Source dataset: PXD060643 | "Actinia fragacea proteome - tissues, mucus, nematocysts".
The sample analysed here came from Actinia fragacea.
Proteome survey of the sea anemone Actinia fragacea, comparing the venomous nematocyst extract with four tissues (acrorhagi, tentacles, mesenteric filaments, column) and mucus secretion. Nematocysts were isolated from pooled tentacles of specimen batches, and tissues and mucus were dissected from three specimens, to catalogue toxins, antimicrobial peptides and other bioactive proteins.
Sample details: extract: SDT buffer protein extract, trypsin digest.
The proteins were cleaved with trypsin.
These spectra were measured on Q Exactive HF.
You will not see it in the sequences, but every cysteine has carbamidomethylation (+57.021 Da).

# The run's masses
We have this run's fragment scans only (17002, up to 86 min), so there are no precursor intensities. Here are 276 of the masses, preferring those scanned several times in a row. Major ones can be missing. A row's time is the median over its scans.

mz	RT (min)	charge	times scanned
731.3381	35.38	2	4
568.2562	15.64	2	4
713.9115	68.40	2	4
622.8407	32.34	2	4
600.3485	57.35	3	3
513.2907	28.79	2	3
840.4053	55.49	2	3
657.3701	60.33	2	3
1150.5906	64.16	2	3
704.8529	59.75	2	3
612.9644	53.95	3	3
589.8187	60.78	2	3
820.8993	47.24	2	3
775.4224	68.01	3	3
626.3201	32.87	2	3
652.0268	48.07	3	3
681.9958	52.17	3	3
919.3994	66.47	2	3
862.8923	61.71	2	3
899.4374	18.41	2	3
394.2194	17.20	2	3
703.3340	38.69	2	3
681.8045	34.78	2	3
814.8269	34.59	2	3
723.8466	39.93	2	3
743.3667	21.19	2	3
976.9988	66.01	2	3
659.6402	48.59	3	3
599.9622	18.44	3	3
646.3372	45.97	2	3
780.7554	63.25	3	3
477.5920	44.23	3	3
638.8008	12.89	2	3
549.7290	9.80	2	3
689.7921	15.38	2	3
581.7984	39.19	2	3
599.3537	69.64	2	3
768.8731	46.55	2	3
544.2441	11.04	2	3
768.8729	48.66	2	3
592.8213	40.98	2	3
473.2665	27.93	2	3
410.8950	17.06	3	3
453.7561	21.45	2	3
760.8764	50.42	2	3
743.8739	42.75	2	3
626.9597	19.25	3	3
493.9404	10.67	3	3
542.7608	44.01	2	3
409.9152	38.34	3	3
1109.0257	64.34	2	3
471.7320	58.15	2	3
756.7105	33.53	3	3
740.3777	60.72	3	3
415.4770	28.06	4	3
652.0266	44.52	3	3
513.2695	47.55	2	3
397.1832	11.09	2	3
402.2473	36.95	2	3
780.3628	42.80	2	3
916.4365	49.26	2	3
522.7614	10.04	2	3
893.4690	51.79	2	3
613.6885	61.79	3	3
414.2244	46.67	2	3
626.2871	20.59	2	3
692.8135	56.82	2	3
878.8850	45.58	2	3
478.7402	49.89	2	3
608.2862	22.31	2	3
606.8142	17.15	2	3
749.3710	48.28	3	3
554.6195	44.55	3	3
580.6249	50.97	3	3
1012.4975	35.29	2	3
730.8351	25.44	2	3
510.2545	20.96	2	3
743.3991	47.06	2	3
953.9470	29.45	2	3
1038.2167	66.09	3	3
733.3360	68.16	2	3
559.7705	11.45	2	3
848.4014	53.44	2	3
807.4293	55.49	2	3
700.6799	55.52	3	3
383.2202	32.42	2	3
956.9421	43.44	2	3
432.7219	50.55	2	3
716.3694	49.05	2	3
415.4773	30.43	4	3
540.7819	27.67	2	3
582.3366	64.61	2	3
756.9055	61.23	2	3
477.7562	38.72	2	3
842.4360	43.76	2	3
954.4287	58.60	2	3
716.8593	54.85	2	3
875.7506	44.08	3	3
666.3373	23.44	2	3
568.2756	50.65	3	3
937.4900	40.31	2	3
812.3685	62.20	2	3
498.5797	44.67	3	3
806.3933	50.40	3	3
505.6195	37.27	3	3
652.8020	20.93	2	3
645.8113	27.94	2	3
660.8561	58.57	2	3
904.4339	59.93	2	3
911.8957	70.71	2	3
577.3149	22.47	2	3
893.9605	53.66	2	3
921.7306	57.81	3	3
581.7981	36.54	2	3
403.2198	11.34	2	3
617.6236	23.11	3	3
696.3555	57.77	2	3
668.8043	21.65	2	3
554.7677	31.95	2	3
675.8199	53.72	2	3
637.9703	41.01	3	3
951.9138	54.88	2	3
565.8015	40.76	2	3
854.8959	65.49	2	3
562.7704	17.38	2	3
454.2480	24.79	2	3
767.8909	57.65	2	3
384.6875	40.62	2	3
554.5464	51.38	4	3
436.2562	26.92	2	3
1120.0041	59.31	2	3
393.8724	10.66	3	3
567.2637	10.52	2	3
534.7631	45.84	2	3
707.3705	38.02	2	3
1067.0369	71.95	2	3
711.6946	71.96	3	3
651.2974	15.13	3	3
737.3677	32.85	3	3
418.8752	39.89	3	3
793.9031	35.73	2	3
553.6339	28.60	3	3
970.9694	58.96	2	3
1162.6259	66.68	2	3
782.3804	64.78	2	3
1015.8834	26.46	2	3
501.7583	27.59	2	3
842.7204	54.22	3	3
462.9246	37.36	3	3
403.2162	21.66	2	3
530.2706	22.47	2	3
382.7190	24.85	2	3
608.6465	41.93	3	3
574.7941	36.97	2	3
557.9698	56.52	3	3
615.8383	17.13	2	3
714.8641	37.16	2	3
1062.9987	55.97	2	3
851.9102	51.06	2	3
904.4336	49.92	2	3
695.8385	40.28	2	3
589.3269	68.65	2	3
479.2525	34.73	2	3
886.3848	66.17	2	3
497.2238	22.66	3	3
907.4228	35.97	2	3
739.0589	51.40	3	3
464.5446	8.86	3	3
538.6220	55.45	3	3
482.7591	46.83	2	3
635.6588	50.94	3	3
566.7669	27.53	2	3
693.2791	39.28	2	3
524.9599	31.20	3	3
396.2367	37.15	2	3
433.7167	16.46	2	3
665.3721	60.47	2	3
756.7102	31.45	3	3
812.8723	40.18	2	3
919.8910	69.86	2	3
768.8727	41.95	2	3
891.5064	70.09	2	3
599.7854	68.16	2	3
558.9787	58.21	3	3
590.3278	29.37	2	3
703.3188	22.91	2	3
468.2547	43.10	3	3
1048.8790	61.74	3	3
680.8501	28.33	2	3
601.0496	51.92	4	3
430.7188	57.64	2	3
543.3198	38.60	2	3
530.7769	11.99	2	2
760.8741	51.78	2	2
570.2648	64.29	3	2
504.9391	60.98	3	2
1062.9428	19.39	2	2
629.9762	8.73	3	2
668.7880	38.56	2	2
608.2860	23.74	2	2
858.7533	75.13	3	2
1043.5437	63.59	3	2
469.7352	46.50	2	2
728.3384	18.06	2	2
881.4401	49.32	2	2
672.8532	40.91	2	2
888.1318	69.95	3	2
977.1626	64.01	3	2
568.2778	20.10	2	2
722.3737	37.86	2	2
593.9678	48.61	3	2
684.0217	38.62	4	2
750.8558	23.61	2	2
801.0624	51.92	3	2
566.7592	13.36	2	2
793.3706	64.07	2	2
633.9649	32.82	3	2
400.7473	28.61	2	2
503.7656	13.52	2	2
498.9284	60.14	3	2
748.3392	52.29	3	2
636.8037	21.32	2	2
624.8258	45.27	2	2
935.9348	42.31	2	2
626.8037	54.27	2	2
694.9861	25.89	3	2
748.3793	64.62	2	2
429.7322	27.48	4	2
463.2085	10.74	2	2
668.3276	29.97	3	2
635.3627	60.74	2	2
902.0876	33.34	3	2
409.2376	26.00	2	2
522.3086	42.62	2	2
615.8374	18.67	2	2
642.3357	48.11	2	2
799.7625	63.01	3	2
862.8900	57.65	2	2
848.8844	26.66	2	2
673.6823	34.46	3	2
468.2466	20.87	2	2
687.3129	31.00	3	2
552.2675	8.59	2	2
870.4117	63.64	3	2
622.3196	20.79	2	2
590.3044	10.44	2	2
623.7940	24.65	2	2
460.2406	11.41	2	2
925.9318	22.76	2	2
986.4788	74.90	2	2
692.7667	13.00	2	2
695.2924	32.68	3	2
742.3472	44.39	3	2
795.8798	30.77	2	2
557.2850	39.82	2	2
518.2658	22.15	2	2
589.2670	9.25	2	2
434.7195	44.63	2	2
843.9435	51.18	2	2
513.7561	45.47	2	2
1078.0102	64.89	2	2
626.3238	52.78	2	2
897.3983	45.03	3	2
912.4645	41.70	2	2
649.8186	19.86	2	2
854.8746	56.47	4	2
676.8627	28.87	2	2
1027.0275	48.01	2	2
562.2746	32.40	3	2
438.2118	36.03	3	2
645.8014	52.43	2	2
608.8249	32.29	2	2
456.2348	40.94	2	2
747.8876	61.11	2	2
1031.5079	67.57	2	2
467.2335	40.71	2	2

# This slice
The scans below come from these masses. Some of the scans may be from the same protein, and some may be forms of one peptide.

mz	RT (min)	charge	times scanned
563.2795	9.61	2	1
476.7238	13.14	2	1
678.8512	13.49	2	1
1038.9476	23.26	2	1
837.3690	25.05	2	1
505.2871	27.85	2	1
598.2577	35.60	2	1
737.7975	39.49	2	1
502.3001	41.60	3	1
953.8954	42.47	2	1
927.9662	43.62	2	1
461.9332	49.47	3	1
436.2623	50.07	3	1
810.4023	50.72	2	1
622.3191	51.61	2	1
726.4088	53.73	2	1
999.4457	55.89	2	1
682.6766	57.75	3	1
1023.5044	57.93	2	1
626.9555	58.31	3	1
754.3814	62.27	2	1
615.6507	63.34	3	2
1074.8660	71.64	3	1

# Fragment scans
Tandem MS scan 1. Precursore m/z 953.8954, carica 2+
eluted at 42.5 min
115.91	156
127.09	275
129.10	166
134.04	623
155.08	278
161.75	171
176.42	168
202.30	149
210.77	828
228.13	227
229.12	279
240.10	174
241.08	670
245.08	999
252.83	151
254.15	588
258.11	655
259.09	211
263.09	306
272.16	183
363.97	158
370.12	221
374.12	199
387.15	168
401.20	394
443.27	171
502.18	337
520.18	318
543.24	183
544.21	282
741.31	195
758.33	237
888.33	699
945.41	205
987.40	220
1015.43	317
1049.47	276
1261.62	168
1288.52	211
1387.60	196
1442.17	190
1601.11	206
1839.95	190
ID: ATVEPMEGEASADVQEED
Probability: 90%
Source protein: Myosin-10-like (LOC116307794, A0A6P8J216, Actinia tenebrosa)
Explained peaks:
134.04	y1
155.08	b2-18
240.10	GEA-18 internal
245.08	y2-18
254.15	b3-18
258.11	GEA internal
263.09	y2
272.16	b3
374.12	y3-18
387.15	QEE internal
401.20	b4
502.18	y4-18
520.18	y4
544.21	PMEGE internal
758.33	b7
1015.43	b10
1288.52	b13
1387.60	b14

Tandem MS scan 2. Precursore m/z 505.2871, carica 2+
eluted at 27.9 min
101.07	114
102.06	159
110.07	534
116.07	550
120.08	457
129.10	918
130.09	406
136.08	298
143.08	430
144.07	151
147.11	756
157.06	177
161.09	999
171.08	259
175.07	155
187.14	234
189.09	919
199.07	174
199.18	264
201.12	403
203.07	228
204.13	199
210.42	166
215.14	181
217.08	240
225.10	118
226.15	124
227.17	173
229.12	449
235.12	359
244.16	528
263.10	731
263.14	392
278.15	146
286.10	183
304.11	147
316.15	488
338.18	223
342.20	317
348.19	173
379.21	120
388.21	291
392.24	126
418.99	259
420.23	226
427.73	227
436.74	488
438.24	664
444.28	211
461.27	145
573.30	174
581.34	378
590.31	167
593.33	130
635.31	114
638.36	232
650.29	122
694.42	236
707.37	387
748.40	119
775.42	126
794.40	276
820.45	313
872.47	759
ID: SDIIHSLPK
Probability: 99%
Source protein: Collagen alpha-1(II) chain-like (LOC116307612, A0A6P8JA94, Actinia tenebrosa)
Explained peaks:
110.07	imm(H)
129.10	y1-18
130.09	y1-17
147.11	y1
175.07	a2
203.07	b2
226.15	y2-18
244.16	y2
316.15	b3
338.18	IHS internal
342.20	DII internal
444.28	y4
581.34	y5
635.31	b6-18
694.42	y6
748.40	b7-18

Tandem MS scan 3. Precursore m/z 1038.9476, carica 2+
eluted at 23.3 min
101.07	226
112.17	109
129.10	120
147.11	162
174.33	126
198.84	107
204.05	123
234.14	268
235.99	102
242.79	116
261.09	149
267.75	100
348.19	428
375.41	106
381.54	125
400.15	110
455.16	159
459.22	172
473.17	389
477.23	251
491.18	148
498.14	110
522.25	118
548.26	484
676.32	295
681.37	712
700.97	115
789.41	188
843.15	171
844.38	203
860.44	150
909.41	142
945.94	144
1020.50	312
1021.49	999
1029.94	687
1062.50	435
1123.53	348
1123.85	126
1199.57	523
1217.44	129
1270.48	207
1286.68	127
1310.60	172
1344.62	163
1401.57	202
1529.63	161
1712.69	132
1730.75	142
ID: EMETMQQHSDALQAENSK
Probability: 99%
Source protein: Myosin-10-like (LOC116307794, A0A6P8J216, Actinia tenebrosa)
Explained peaks:
101.07	imm(Q)
129.10	y1-18
147.11	y1
234.14	y2
261.09	b2
348.19	y3
459.22	y4-18
473.17	b4-18
477.23	y4
491.18	b4
548.26	y5
676.32	y6
789.41	y7
844.38	y15^2+
860.44	y8
1029.94	precursor-18^2+
1062.50	y10
1199.57	y11
1217.44	b10
1270.48	b11-18
1310.60	y12-17
1401.57	b12
1529.63	b13
1712.69	b15-17

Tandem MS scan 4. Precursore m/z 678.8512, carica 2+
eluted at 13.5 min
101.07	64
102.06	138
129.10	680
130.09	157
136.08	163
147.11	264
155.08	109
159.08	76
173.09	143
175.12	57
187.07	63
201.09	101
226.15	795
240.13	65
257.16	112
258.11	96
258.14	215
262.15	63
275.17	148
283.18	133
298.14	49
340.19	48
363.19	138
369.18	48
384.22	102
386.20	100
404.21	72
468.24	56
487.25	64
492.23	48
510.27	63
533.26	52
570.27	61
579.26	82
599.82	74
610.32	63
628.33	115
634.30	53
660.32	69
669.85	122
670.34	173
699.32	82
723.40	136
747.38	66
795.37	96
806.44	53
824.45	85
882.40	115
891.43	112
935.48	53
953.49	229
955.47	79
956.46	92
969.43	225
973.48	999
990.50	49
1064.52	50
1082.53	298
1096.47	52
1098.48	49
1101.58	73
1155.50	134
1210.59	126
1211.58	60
ID: TGPKPELTEEQK
Probability: 99%
Source protein: Caltractin (LOC116291872, A0A6P8HEV8, Actinia tenebrosa)
Explained peaks:
101.07	imm(Q)
102.06	imm(E)
129.10	y1-18
130.09	y1-17
147.11	y1
155.08	GP internal
159.08	b2
226.15	PK internal
257.16	y2-18
258.14	y2-17
275.17	y2
283.18	GPK internal
340.19	PEL internal
384.22	b4
386.20	y3-18
404.21	y3
468.24	b9-18^2+
487.25	y8^2+
533.26	y4
570.27	PELTE internal
599.82	y10^2+
610.32	b6
628.33	y11^2+
634.30	y5
669.85	precursor-18^2+
670.34	precursor-17^2+
699.32	PELTEE internal
723.40	b7
747.38	y6
806.44	b8-18
824.45	b8
935.48	b9-18
953.49	b9
955.47	y8-18
956.46	y8-17
973.48	y8
1064.52	b10-18
1082.53	b10
1101.58	y9
1210.59	b11
Probably co-isolated: AEGESSGNNTFSR (2+), giving y1 175.12, b2 201.09, b3 258.11, y2 262.15, y7 795.37, y8 882.40, y9 969.43, y10 1098.48, y11 1155.50

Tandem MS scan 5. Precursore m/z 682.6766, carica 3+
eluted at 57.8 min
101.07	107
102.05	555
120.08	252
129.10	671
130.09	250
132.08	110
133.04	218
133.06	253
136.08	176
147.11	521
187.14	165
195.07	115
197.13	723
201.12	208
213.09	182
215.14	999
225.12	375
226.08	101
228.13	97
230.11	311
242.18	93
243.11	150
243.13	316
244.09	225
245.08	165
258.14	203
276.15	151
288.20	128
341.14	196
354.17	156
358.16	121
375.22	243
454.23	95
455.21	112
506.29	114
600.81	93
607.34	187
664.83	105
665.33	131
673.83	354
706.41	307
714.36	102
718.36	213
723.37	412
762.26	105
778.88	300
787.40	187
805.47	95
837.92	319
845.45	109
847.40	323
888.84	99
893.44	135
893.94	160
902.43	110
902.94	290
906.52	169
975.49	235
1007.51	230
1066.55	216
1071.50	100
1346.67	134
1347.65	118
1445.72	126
ID: ELETQVEELKEDLDVEK
Probability: 99%
Source protein: Myosin-10-like (LOC116307794, A0A6P8J216, Actinia tenebrosa)
Explained peaks:
101.07	imm(Q)
102.05	a1
129.10	y1-18
130.09	y1-17
147.11	y1
215.14	a2
225.12	b2-18
228.13	QV internal
230.11	TQ internal
242.18	LK internal
243.13	b2
245.08	ED internal
258.14	y2-18
276.15	y2
354.17	b3-18
358.16	VEE internal
375.22	y3
455.21	b4-18
600.81	y10-17^2+
664.83	b11^2+
665.33	y11-17^2+
673.83	y11^2+
714.36	y12-18^2+
718.36	y6
723.37	y12^2+
778.88	b13^2+
787.40	y13^2+
837.92	y14^2+
847.40	y7
893.44	y15-18^2+
893.94	y15-17^2+
902.43	y15^2+
975.49	y8
1071.50	b9
1346.67	y11
1445.72	y12

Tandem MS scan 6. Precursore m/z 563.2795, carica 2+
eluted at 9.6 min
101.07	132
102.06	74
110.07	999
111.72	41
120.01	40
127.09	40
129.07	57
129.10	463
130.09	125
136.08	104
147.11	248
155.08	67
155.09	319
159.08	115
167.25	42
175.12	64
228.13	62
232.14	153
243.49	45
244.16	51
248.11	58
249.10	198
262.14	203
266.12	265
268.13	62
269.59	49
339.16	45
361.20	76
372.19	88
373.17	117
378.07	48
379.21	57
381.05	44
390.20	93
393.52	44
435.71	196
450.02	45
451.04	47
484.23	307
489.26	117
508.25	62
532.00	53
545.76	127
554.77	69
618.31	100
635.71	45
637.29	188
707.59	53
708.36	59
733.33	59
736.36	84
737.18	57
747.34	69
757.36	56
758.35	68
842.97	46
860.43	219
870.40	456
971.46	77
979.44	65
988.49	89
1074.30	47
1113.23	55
ID: HQLEEVQDK
Probability: 99%
Source protein: Myosin-10-like (LOC116307794, A0A6P8J216, Actinia tenebrosa)
Explained peaks:
101.07	imm(Q)
102.06	imm(E)
110.07	imm(H)
129.10	y1-18
130.09	y1-17
147.11	y1
228.13	VQ internal
248.11	b2-18
249.10	b2-17
262.14	y2
266.12	b2
361.20	b3-18
372.19	y3-18
373.17	y3-17
379.21	b3
390.20	y3
489.26	y4
508.25	b4
554.77	precursor-17^2+
618.31	y5
637.29	b5
708.36	a6
736.36	b6
747.34	y6
860.43	y7
971.46	y8-17
979.44	b8
988.49	y8

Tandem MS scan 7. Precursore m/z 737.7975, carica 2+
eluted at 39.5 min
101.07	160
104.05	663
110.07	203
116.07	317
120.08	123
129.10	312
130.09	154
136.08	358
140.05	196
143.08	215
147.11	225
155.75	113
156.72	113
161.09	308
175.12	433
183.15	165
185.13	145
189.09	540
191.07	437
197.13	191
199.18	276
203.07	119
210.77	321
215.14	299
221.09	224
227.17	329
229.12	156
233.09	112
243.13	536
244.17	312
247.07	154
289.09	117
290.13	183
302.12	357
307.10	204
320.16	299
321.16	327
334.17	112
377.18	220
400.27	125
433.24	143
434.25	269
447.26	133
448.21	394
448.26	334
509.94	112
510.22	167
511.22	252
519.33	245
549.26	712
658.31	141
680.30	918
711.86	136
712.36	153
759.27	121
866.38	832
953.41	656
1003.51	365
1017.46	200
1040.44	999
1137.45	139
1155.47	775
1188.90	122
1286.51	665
ID: STMDSSWMTASDR
Probability: 99%
Source protein: Enhancer of mRNA-decapping protein 4-like isoform X1 (LOC116289775, A0A6P8H813, Actinia tenebrosa)
Explained peaks:
104.05	imm(M)
161.09	a2
175.12	y1
189.09	b2
203.07	DS internal
233.09	TM internal
247.07	MD internal
302.12	b3-18
377.18	y3
448.21	y4
549.26	y5
680.30	y6
866.38	y7
953.41	y8
1040.44	y9
1137.45	y10-18
1155.47	y10
1286.51	y11

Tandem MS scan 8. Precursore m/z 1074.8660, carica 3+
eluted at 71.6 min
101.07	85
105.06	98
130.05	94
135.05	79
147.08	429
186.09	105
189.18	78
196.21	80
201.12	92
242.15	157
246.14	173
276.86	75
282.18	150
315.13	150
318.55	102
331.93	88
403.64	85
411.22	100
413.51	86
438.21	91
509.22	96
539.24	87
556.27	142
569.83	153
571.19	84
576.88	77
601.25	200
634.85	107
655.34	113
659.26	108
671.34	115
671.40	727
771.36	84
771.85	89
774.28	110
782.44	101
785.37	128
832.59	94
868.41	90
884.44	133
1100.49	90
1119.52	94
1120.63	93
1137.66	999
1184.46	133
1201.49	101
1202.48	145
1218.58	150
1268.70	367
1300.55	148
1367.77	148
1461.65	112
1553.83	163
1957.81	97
ID: QGDSEAADLENAVQLQGEVMPIQQPSVQIK
Probability: 90%
Source protein: 60S ribosomal protein L13 (LOC116297837, A0A6P8I3C7, Actinia tenebrosa)
Explained peaks:
101.07	a1
186.09	b2
242.15	QL internal
315.13	ENA internal
571.19	b6-17
634.85	y11^2+
659.26	b7
671.40	y6
774.28	b8
782.44	y7-17
1120.63	y10-17
1137.66	y10
1184.46	b12-17
1201.49	b12
1268.70	y11
1300.55	b13
1367.77	y12
1553.83	y14

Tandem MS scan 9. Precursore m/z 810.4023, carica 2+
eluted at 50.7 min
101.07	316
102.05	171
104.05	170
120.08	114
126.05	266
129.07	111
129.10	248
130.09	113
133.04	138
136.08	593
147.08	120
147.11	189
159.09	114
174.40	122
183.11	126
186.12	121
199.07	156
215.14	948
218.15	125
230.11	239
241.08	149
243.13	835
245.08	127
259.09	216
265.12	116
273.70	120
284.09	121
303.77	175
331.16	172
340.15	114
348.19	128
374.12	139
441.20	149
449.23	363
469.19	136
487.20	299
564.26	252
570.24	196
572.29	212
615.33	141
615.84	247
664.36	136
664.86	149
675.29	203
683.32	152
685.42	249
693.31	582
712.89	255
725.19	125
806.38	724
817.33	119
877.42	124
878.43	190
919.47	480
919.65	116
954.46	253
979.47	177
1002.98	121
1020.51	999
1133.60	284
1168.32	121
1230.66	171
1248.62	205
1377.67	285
ID: LEEDLTLIEDTNSK
Probability: 99%
Source protein: Myosin-10-like (LOC116307794, A0A6P8J216, Actinia tenebrosa)
Explained peaks:
102.05	imm(E)
129.10	y1-18
130.09	y1-17
147.11	y1
215.14	a2
241.08	EE-18 internal
243.13	b2
245.08	ED internal
259.09	EE internal
331.16	y3-17
348.19	y3
374.12	EED internal
449.23	y4
469.19	b4-18
487.20	b4
564.26	y5
675.29	y6-18
683.32	b6-18
693.31	y6
806.38	y7
919.47	y8
1020.51	y9
1133.60	y10
1248.62	y11
1377.67	y12

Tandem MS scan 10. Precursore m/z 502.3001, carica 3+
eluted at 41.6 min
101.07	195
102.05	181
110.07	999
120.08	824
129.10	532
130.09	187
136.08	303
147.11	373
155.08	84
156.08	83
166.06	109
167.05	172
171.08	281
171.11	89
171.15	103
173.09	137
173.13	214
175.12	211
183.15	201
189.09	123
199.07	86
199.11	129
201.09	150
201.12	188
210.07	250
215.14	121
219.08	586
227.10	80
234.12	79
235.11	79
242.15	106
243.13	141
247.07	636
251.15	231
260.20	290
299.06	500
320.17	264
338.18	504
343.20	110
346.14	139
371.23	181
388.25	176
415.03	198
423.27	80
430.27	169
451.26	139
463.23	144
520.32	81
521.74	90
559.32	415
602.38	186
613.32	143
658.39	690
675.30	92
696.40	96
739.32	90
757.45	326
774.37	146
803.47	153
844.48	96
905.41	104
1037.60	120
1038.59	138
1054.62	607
ID: ISLHPINQTIQLK
Probability: 98%
Source protein: Enhancer of mRNA-decapping protein 4-like isoform X1 (LOC116289775, A0A6P8H813, Actinia tenebrosa)
Explained peaks:
101.07	imm(Q)
110.07	imm(H)
129.10	y1-18
130.09	y1-17
147.11	y1
173.13	a2
201.12	b2
260.20	y2
320.17	SLH-18 internal
338.18	SLH internal
343.20	QTI internal
371.23	y3-17
388.25	y3
423.27	a4
451.26	b4
559.32	b10^2+
602.38	y5
696.40	y12^2+
844.48	y7
1037.60	y9-17
1038.59	y9-17 M+1
1054.62	y9

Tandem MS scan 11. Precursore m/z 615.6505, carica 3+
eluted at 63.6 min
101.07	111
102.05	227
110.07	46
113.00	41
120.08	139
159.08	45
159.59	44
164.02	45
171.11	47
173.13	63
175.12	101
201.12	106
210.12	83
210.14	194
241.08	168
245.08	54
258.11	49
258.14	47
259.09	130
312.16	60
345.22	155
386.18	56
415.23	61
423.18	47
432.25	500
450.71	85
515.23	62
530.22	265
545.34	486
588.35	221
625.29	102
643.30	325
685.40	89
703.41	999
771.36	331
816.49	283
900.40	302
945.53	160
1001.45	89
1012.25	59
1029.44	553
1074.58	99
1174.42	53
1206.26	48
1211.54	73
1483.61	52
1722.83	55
ID: ERDELQEELSAISGLR
Probability: 99%
Source protein: Myosin-10-like (LOC116307794, A0A6P8J216, Actinia tenebrosa)
Explained peaks:
101.07	imm(Q)
102.05	a1
159.08	SA internal
171.11	GL internal
173.13	LS-28 internal
175.12	y1
201.12	LS internal
241.08	EE-18 internal
245.08	DE internal
258.11	QE internal
258.14	ISG internal
259.09	EE internal
345.22	y3
386.18	b6^2+
415.23	y4-17
432.25	y4
450.71	b7^2+
515.23	b8^2+
530.22	b4
545.34	y5
625.29	b5-18
643.30	b5
685.40	y7-18
703.41	y7
771.36	b6
816.49	y8
900.40	b7
945.53	y9
1001.45	a8
1029.44	b8
1074.58	y10
1211.54	b10-18

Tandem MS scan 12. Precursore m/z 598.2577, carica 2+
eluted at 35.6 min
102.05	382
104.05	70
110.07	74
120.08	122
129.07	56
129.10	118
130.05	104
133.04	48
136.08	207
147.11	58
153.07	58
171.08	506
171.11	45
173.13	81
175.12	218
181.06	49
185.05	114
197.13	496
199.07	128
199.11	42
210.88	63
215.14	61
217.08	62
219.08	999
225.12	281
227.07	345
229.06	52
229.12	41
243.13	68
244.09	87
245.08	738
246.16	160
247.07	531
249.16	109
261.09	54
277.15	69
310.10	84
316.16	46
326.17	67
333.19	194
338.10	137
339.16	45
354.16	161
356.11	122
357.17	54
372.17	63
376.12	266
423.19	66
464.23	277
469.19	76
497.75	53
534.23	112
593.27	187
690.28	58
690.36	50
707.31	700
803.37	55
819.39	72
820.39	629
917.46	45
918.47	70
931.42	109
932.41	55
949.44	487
ID: DMELNEMSAR
Probability: 99%
Source protein: Myosin-10-like (LOC116307794, A0A6P8J216, Actinia tenebrosa)
Explained peaks:
102.05	imm(E)
104.05	imm(M)
175.12	y1
215.14	EL-28 internal
219.08	a2
225.12	EL-18 internal
229.06	b2-18
243.13	EL internal
244.09	NE internal
246.16	y2
247.07	b2
261.09	ME internal
316.16	y3-17
333.19	y3
339.16	ELN-18 internal
357.17	ELN internal
376.12	b3
464.23	y4
593.27	y5
690.28	y6-17
707.31	y6
803.37	y7-17
820.39	y7
931.42	y8-18
932.41	y8-17
949.44	y8

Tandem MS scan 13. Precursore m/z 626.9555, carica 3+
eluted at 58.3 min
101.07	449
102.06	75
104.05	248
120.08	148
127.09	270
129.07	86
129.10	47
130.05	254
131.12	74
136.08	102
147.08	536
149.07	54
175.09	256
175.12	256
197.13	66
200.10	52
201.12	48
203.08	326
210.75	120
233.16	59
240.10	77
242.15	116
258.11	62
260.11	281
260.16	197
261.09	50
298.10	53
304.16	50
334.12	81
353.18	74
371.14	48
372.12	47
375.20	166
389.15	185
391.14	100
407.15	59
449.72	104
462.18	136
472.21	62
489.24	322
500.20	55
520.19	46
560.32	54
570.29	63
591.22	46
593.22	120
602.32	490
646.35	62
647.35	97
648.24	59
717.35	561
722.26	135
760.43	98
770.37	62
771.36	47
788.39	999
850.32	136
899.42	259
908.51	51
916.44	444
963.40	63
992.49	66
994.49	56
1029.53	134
ID: AMMQMEQLQADLNAER
Probability: 99%
Source protein: Myosin-10-like (LOC116307794, A0A6P8J216, Actinia tenebrosa)
Explained peaks:
101.07	imm(Q)
102.06	imm(E)
104.05	imm(M)
175.09	a2
175.12	y1
200.10	QA internal
203.08	b2
240.10	EQ-18 internal
242.15	QL internal
258.11	EQ internal
260.11	MQ internal
261.09	ME internal
304.16	y2
334.12	b3
371.14	QME-18 internal
375.20	y3
389.15	QME internal
391.14	MMQ internal
449.72	y8-18^2+
462.18	b4
472.21	y4-17
489.24	y4
520.19	MQME internal
570.29	y10-18^2+
593.22	b5
602.32	y5
717.35	y6
722.26	b6
770.37	y7-18
771.36	y7-17
788.39	y7
850.32	b7
899.42	y8-17
916.44	y8
963.40	b8
1029.53	y9

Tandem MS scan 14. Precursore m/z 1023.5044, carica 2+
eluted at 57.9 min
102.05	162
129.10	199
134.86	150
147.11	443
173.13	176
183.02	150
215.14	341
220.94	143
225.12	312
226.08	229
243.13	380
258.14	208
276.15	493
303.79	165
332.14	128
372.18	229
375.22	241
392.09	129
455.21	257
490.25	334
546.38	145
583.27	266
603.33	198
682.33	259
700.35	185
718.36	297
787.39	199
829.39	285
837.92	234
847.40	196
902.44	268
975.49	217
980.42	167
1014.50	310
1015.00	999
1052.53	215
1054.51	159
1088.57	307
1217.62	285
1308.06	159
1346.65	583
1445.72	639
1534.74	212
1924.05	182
The same neutral mass as scan 5, in a different charge state and at about the same time. The peaks in common include scan 5's y6, y7, y8, y11, y12, y13^2+, y14^2+ and y15^2+.
ID: ELETQVEELKEDLDVEK
Probability: 90%
Source protein: Myosin-10-like (LOC116307794, A0A6P8J216, Actinia tenebrosa)
Explained peaks:
102.05	a1
129.10	y1-18
147.11	y1
215.14	a2
225.12	b2-18
243.13	b2
258.14	y2-18
276.15	y2
372.18	b3
375.22	y3
455.21	b4-18
490.25	y4
583.27	b5-18
603.33	y5
682.33	b6-18
700.35	b6
718.36	y6
787.39	y13^2+
829.39	b7
837.92	y14^2+
847.40	y7
902.44	y15^2+
975.49	y8
1014.50	precursor-18^2+
1015.00	precursor-17^2+
1088.57	y9
1217.62	y10
1346.65	y11
1445.72	y12

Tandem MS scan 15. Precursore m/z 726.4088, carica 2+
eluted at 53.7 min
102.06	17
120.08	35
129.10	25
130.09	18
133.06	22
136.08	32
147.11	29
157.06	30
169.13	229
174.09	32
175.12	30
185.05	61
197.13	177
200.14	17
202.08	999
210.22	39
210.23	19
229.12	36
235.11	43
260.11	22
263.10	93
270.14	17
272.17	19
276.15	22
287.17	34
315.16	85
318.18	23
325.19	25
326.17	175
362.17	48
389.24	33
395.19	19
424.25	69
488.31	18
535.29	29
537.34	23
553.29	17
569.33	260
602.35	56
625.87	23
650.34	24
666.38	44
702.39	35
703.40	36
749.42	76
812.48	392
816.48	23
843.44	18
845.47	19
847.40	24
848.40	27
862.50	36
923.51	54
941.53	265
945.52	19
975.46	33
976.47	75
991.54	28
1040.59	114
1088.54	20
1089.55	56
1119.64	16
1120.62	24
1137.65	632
ID: SNIPVEPINVLEK
Probability: 99%
Source protein: Collagen alpha-1(II) chain-like (LOC116307612, A0A6P8JA94, Actinia tenebrosa)
Explained peaks:
102.06	imm(E)
129.10	y1-18
130.09	y1-17
147.11	y1
169.13	PV-28 internal
174.09	a2
185.05	b2-17
197.13	PV internal
202.08	b2
229.12	VE internal
276.15	y2
287.17	a3
315.16	b3
325.19	NIP internal
326.17	PVE internal
389.24	y3
395.19	b4-17
424.25	NIPV internal
488.31	y4
537.34	PINVL internal
569.33	y10^2+
602.35	y5
625.87	y11^2+
650.34	PVEPIN internal
666.38	PINVLE internal
812.48	y7
923.51	y8-18
941.53	y8
1040.59	y9
1119.64	y10-18
1120.62	y10-17
1137.65	y10

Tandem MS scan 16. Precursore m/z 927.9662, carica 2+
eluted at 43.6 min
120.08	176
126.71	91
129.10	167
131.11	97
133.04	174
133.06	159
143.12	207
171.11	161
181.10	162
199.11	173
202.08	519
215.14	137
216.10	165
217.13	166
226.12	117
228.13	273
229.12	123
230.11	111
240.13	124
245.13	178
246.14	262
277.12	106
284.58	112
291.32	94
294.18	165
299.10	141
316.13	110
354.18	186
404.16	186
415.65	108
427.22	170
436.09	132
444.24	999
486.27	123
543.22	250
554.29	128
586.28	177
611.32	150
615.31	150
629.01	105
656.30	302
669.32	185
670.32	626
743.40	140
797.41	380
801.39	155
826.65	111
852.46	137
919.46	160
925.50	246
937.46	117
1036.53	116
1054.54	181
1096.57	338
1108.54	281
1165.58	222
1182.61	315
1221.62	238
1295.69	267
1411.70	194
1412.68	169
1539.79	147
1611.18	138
ID: SNNPFLQEKPQQPTLN
Probability: 90%
Source protein: Epsin-2-like (LOC116299297, A0A6P8ICZ3, Actinia tenebrosa)
Explained peaks:
120.08	imm(F)
133.06	y1
171.11	PT-28 internal
181.10	PT-18 internal
199.11	PT internal
202.08	b2
215.14	TL internal
217.13	PF-28 internal
226.12	PQ internal
228.13	y2-18
229.12	y2-17
245.13	PF internal
246.14	y2
299.10	b3-17
316.13	b3
354.18	PQQ internal
427.22	y4-17
444.24	y4
486.27	PFLQ internal
543.22	b5-17
554.29	y5-18
615.31	PFLQE internal
656.30	b6-17
743.40	PFLQEK internal
797.41	y7
801.39	b7
919.46	precursor-17^2+
925.50	y8
1036.53	y9-18
1054.54	y9
1165.58	y10-17
1182.61	y10
1295.69	y11
1411.70	b12
1539.79	y13

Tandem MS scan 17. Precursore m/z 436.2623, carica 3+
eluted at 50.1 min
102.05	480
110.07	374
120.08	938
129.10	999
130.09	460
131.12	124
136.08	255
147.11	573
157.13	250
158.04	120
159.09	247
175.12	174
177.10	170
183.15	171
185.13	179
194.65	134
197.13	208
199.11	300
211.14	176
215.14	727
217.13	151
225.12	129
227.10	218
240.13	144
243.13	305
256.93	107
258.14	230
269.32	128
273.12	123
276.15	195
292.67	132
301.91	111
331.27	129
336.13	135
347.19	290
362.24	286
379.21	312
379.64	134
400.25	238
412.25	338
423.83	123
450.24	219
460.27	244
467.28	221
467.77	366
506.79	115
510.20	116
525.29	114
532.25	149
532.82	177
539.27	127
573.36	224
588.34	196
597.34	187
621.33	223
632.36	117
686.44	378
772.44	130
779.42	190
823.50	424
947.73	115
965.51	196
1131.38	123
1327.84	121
ID: LELQHLLLAEK
Probability: 99%
Source protein: Switch-associated protein 70-like (LOC116303334, A0A6P8IQN5, Actinia tenebrosa)
Explained peaks:
102.05	imm(E)
110.07	imm(H)
129.10	y1-18
130.09	y1-17
147.11	y1
157.13	LA-28 internal
185.13	LA internal
215.14	a2
225.12	b2-18
243.13	b2
258.14	y2-18
276.15	y2
347.19	y3
379.21	LQH internal
412.25	y7^2+
460.27	y4
467.28	y8-18^2+
467.77	y8-17^2+
532.82	y9^2+
573.36	y5
588.34	y10-18^2+
597.34	y10^2+
621.33	b5
686.44	y6
823.50	y7

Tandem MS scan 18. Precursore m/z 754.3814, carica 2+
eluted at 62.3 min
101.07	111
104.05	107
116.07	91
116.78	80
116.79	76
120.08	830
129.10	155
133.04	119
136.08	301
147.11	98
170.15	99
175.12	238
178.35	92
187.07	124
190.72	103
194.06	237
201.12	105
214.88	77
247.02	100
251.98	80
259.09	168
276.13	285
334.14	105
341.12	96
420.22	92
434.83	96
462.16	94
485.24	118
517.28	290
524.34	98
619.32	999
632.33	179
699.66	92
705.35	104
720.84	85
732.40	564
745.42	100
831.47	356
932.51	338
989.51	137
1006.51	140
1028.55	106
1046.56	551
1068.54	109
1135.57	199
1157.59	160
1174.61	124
ID: DAFQNTVLPAFER
Probability: 99%
Source protein: Enhancer of mRNA-decapping protein 4-like isoform X1 (LOC116289775, A0A6P8H813, Actinia tenebrosa)
Explained peaks:
101.07	imm(Q)
120.08	imm(F)
175.12	y1
187.07	b2
201.12	TV internal
276.13	FQ internal
334.14	b3
619.32	y5
732.40	y6
831.47	y7
932.51	y8
1028.55	y9-18
1046.56	y9
1157.59	y10-17
1174.61	y10

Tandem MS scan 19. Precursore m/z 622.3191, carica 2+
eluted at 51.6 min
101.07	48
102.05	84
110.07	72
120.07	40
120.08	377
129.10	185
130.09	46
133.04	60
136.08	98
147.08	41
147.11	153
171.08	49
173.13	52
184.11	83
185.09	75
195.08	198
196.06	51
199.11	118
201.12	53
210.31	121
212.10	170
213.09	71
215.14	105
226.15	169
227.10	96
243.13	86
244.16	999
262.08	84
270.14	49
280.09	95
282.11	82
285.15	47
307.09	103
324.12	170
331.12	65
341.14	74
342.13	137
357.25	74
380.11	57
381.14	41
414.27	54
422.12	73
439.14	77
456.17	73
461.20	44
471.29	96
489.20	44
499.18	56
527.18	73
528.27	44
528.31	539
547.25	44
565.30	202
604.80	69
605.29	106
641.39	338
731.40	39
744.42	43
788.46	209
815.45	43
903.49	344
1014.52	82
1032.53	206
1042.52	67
ID: NPEDFLGGGLPK
Probability: 99%
Source protein: Epsin-2-like (LOC116299297, A0A6P8ICZ3, Actinia tenebrosa)
Explained peaks:
102.05	imm(E)
120.08	imm(F)
129.10	y1-18
130.09	y1-17
147.11	y1
184.11	a2
195.08	b2-17
199.11	PE-28 internal
212.10	b2
226.15	y2-18
227.10	PE internal
244.16	y2
285.15	LGGG internal
324.12	b3-17
341.14	b3
342.13	PED internal
357.25	y3
414.27	y4
439.14	b4-17
456.17	b4
471.29	y5
489.20	PEDF internal
528.31	y6
565.30	y11^2+
641.39	y7
788.46	y8
903.49	y9
1014.52	y10-18
1032.53	y10

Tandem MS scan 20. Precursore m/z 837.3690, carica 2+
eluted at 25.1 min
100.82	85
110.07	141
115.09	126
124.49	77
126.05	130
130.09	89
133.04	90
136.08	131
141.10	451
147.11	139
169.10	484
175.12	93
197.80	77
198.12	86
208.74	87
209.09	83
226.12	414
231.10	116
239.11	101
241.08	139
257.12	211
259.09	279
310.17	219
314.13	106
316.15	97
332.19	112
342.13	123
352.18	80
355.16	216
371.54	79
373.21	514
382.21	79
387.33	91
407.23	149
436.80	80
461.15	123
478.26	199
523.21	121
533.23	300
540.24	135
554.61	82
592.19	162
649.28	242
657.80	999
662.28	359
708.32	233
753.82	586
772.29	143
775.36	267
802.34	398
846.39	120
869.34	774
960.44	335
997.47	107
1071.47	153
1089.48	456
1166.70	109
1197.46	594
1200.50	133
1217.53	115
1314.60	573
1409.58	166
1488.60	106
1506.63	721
ID: EETPQENAIECPEK
Probability: 99%
Source protein: Switch-associated protein 70-like (LOC116303334, A0A6P8IQN5, Actinia tenebrosa)
Explained peaks:
130.09	y1-17
133.04	imm(C(cam))
147.11	y1
231.10	a2
241.08	b2-18
259.09	b2
342.13	b3-18
355.16	PQE internal
373.21	y3
533.23	y4
540.24	PQENA internal
649.28	y11-17^2+
657.80	y11^2+
662.28	y5
708.32	y12^2+
775.36	y6
846.39	y7
960.44	y8
1071.47	y9-18
1089.48	y9
1200.50	y10-17
1217.53	y10
1314.60	y11

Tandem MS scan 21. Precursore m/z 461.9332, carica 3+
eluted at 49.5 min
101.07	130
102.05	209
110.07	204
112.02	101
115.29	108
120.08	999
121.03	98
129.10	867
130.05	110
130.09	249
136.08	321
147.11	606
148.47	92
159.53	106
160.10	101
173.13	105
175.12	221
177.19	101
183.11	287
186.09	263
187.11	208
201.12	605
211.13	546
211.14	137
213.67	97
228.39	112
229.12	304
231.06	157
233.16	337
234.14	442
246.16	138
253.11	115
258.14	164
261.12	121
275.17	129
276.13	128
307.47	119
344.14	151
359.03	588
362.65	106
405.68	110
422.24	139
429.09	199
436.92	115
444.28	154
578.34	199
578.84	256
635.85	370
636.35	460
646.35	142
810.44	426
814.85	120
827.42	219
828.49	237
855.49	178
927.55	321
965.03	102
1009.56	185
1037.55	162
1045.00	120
ID: LDDIVDRLPLSK
Probability: 99%
Source protein: Collagen alpha-1(II) chain-like (LOC116307612, A0A6P8JA94, Actinia tenebrosa)
Explained peaks:
129.10	y1-18
130.09	y1-17
147.11	y1
201.12	a2
229.12	b2
234.14	y2
344.14	b3
444.28	y4
578.34	y10^2+
578.84	y10^2+ M+1
635.85	y11^2+
636.35	y11^2+ M+1
827.42	b7
828.49	y7
927.55	y8
1009.56	a9
1037.55	b9

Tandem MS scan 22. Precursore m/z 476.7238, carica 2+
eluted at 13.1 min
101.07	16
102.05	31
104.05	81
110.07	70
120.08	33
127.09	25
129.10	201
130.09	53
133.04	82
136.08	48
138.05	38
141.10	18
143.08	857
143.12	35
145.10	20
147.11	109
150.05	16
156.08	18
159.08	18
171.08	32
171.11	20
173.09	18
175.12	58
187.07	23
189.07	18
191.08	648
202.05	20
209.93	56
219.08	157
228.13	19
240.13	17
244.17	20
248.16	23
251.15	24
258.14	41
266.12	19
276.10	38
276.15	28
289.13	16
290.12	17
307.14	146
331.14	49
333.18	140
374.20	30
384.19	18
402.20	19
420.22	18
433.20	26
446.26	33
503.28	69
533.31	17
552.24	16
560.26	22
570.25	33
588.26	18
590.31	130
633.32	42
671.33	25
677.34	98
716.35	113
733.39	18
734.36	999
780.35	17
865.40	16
ID: SMTISEER
Probability: 80%
Source protein: Phosphorylase b kinase regulatory subunit (LOC116306165, A0A6P8IY34, Actinia tenebrosa), if the peptide is right
Explained peaks:
102.05	imm(E)
104.05	imm(M)
175.12	y1
191.08	a2
219.08	b2
633.32	y5
716.35	y6-18
734.36	y6
865.40	y7

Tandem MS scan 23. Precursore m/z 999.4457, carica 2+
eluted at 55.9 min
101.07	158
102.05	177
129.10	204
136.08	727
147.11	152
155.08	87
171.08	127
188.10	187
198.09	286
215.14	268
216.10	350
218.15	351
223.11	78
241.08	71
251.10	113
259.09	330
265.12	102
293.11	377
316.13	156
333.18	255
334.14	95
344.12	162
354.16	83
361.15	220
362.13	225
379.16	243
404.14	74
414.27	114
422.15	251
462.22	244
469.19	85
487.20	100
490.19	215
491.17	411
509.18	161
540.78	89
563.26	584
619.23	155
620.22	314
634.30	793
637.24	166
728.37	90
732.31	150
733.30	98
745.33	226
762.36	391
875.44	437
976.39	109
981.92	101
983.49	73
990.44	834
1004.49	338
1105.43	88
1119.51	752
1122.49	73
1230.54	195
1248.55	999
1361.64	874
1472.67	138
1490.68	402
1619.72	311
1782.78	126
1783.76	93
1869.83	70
ID: QSYEELEDELQATEDAK
Probability: 99%
Source protein: Myosin-10-like (LOC116307794, A0A6P8J216, Actinia tenebrosa)
Explained peaks:
101.07	a1
102.05	imm(E)
129.10	y1-18
136.08	imm(Y)
147.11	y1
188.10	a2
198.09	b2-18
216.10	b2
218.15	y2
223.11	SY-28 internal
241.08	EE-18 internal
251.10	SY internal
259.09	EE internal
265.12	YE-28 internal
293.11	YE internal
333.18	y3
361.15	b3-18
362.13	b3-17
379.16	b3
404.14	YEE-18 internal
422.15	YEE internal
462.22	y4
487.20	ELED internal
490.19	b4-18
491.17	b4-17
509.18	SYEE internal
563.26	y5
619.23	b5-18
620.22	b5-17
634.30	y6
637.24	b5
732.31	b6-18
733.30	b6-17
745.33	y7-17
762.36	y7
875.44	y8
976.39	b8-18
990.44	precursor-18^2+
1004.49	y9
1105.43	b9-18
1119.51	y10
1230.54	y11-18
1248.55	y11
1361.64	y12
1472.67	y13-18
1490.68	y13
1619.72	y14
1782.78	y15
1869.83	y16

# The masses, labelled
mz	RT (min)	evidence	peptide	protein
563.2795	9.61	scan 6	HQLEEVQDK	Myosin-10-like (A0A6P8J216)
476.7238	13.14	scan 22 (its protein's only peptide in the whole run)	SMTISEER (uncertain)	Phosphorylase b kinase regulatory subunit (A0A6P8IY34), if the peptide is right (rests on one peptide)
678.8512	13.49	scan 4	TGPKPELTEEQK	Caltractin (A0A6P8HEV8)
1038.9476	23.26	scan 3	EMETMQQHSDALQAENSK	Myosin-10-like (A0A6P8J216)
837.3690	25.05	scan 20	EETPQENAIECPEK	Switch-associated protein 70-like (A0A6P8IQN5)
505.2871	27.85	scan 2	SDIIHSLPK	Collagen alpha-1(II) chain-like (A0A6P8JA94)
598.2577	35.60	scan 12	DMELNEMSAR	Myosin-10-like (A0A6P8J216)
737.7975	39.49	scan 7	STMDSSWMTASDR	Enhancer of mRNA-decapping protein 4-like isoform X1 (A0A6P8H813)
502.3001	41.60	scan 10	ISLHPINQTIQLK	Enhancer of mRNA-decapping protein 4-like isoform X1 (A0A6P8H813)
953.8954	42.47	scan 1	ATVEPMEGEASADVQEED	Myosin-10-like (A0A6P8J216)
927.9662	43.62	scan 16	SNNPFLQEKPQQPTLN	Epsin-2-like (A0A6P8ICZ3)
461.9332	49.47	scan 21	LDDIVDRLPLSK	Collagen alpha-1(II) chain-like (A0A6P8JA94)
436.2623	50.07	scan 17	LELQHLLLAEK	Switch-associated protein 70-like (A0A6P8IQN5)
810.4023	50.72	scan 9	LEEDLTLIEDTNSK	Myosin-10-like (A0A6P8J216)
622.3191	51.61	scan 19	NPEDFLGGGLPK	Epsin-2-like (A0A6P8ICZ3)
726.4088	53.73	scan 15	SNIPVEPINVLEK	Collagen alpha-1(II) chain-like (A0A6P8JA94)
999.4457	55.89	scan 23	QSYEELEDELQATEDAK	Myosin-10-like (A0A6P8J216)
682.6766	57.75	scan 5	ELETQVEELKEDLDVEK	Myosin-10-like (A0A6P8J216)
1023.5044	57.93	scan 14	ELETQVEELKEDLDVEK	Myosin-10-like (A0A6P8J216)
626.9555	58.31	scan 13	AMMQMEQLQADLNAER	Myosin-10-like (A0A6P8J216)
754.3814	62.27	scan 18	DAFQNTVLPAFER	Enhancer of mRNA-decapping protein 4-like isoform X1 (A0A6P8H813)
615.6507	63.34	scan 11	ERDELQEELSAISGLR	Myosin-10-like (A0A6P8J216)
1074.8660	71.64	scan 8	QGDSEAADLENAVQLQGEVMPIQQPSVQIK	60S ribosomal protein L13 (A0A6P8I3C7)

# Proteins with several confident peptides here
- Scans 1, 3, 5, 6, 9, 11, 12, 13, 14 and 23: 9 peptides of Myosin-10-like (LOC116307794, A0A6P8J216, Actinia tenebrosa). These scans cover residues 971-984, 1077-1086, 1103-1119, 1388-1405, 1478-1486, 1534-1550, 1697-1712, 1750-1765 and 1944-1961 of its 1961 residues.
- Scans 2, 15 and 21: 3 peptides of Collagen alpha-1(II) chain-like (LOC116307612, A0A6P8JA94, Actinia tenebrosa). These scans cover residues 746-758, 1159-1167 and 1388-1399 of its 1446 residues.
- Scans 7, 10 and 18: 3 peptides of Enhancer of mRNA-decapping protein 4-like isoform X1 (LOC116289775, A0A6P8H813, Actinia tenebrosa). These scans cover residues 89-101, 826-838 and 1065-1077 of its 1347 residues.
- Scans 16 and 19: 2 peptides of Epsin-2-like (LOC116299297, A0A6P8ICZ3, Actinia tenebrosa). These scans cover residues 431-442 and 472-487 of its 536 residues.
- Scans 17 and 20: 2 peptides of Switch-associated protein 70-like (LOC116303334, A0A6P8IQN5, Actinia tenebrosa). These scans cover residues 400-410 and 738-751 of its 848 residues.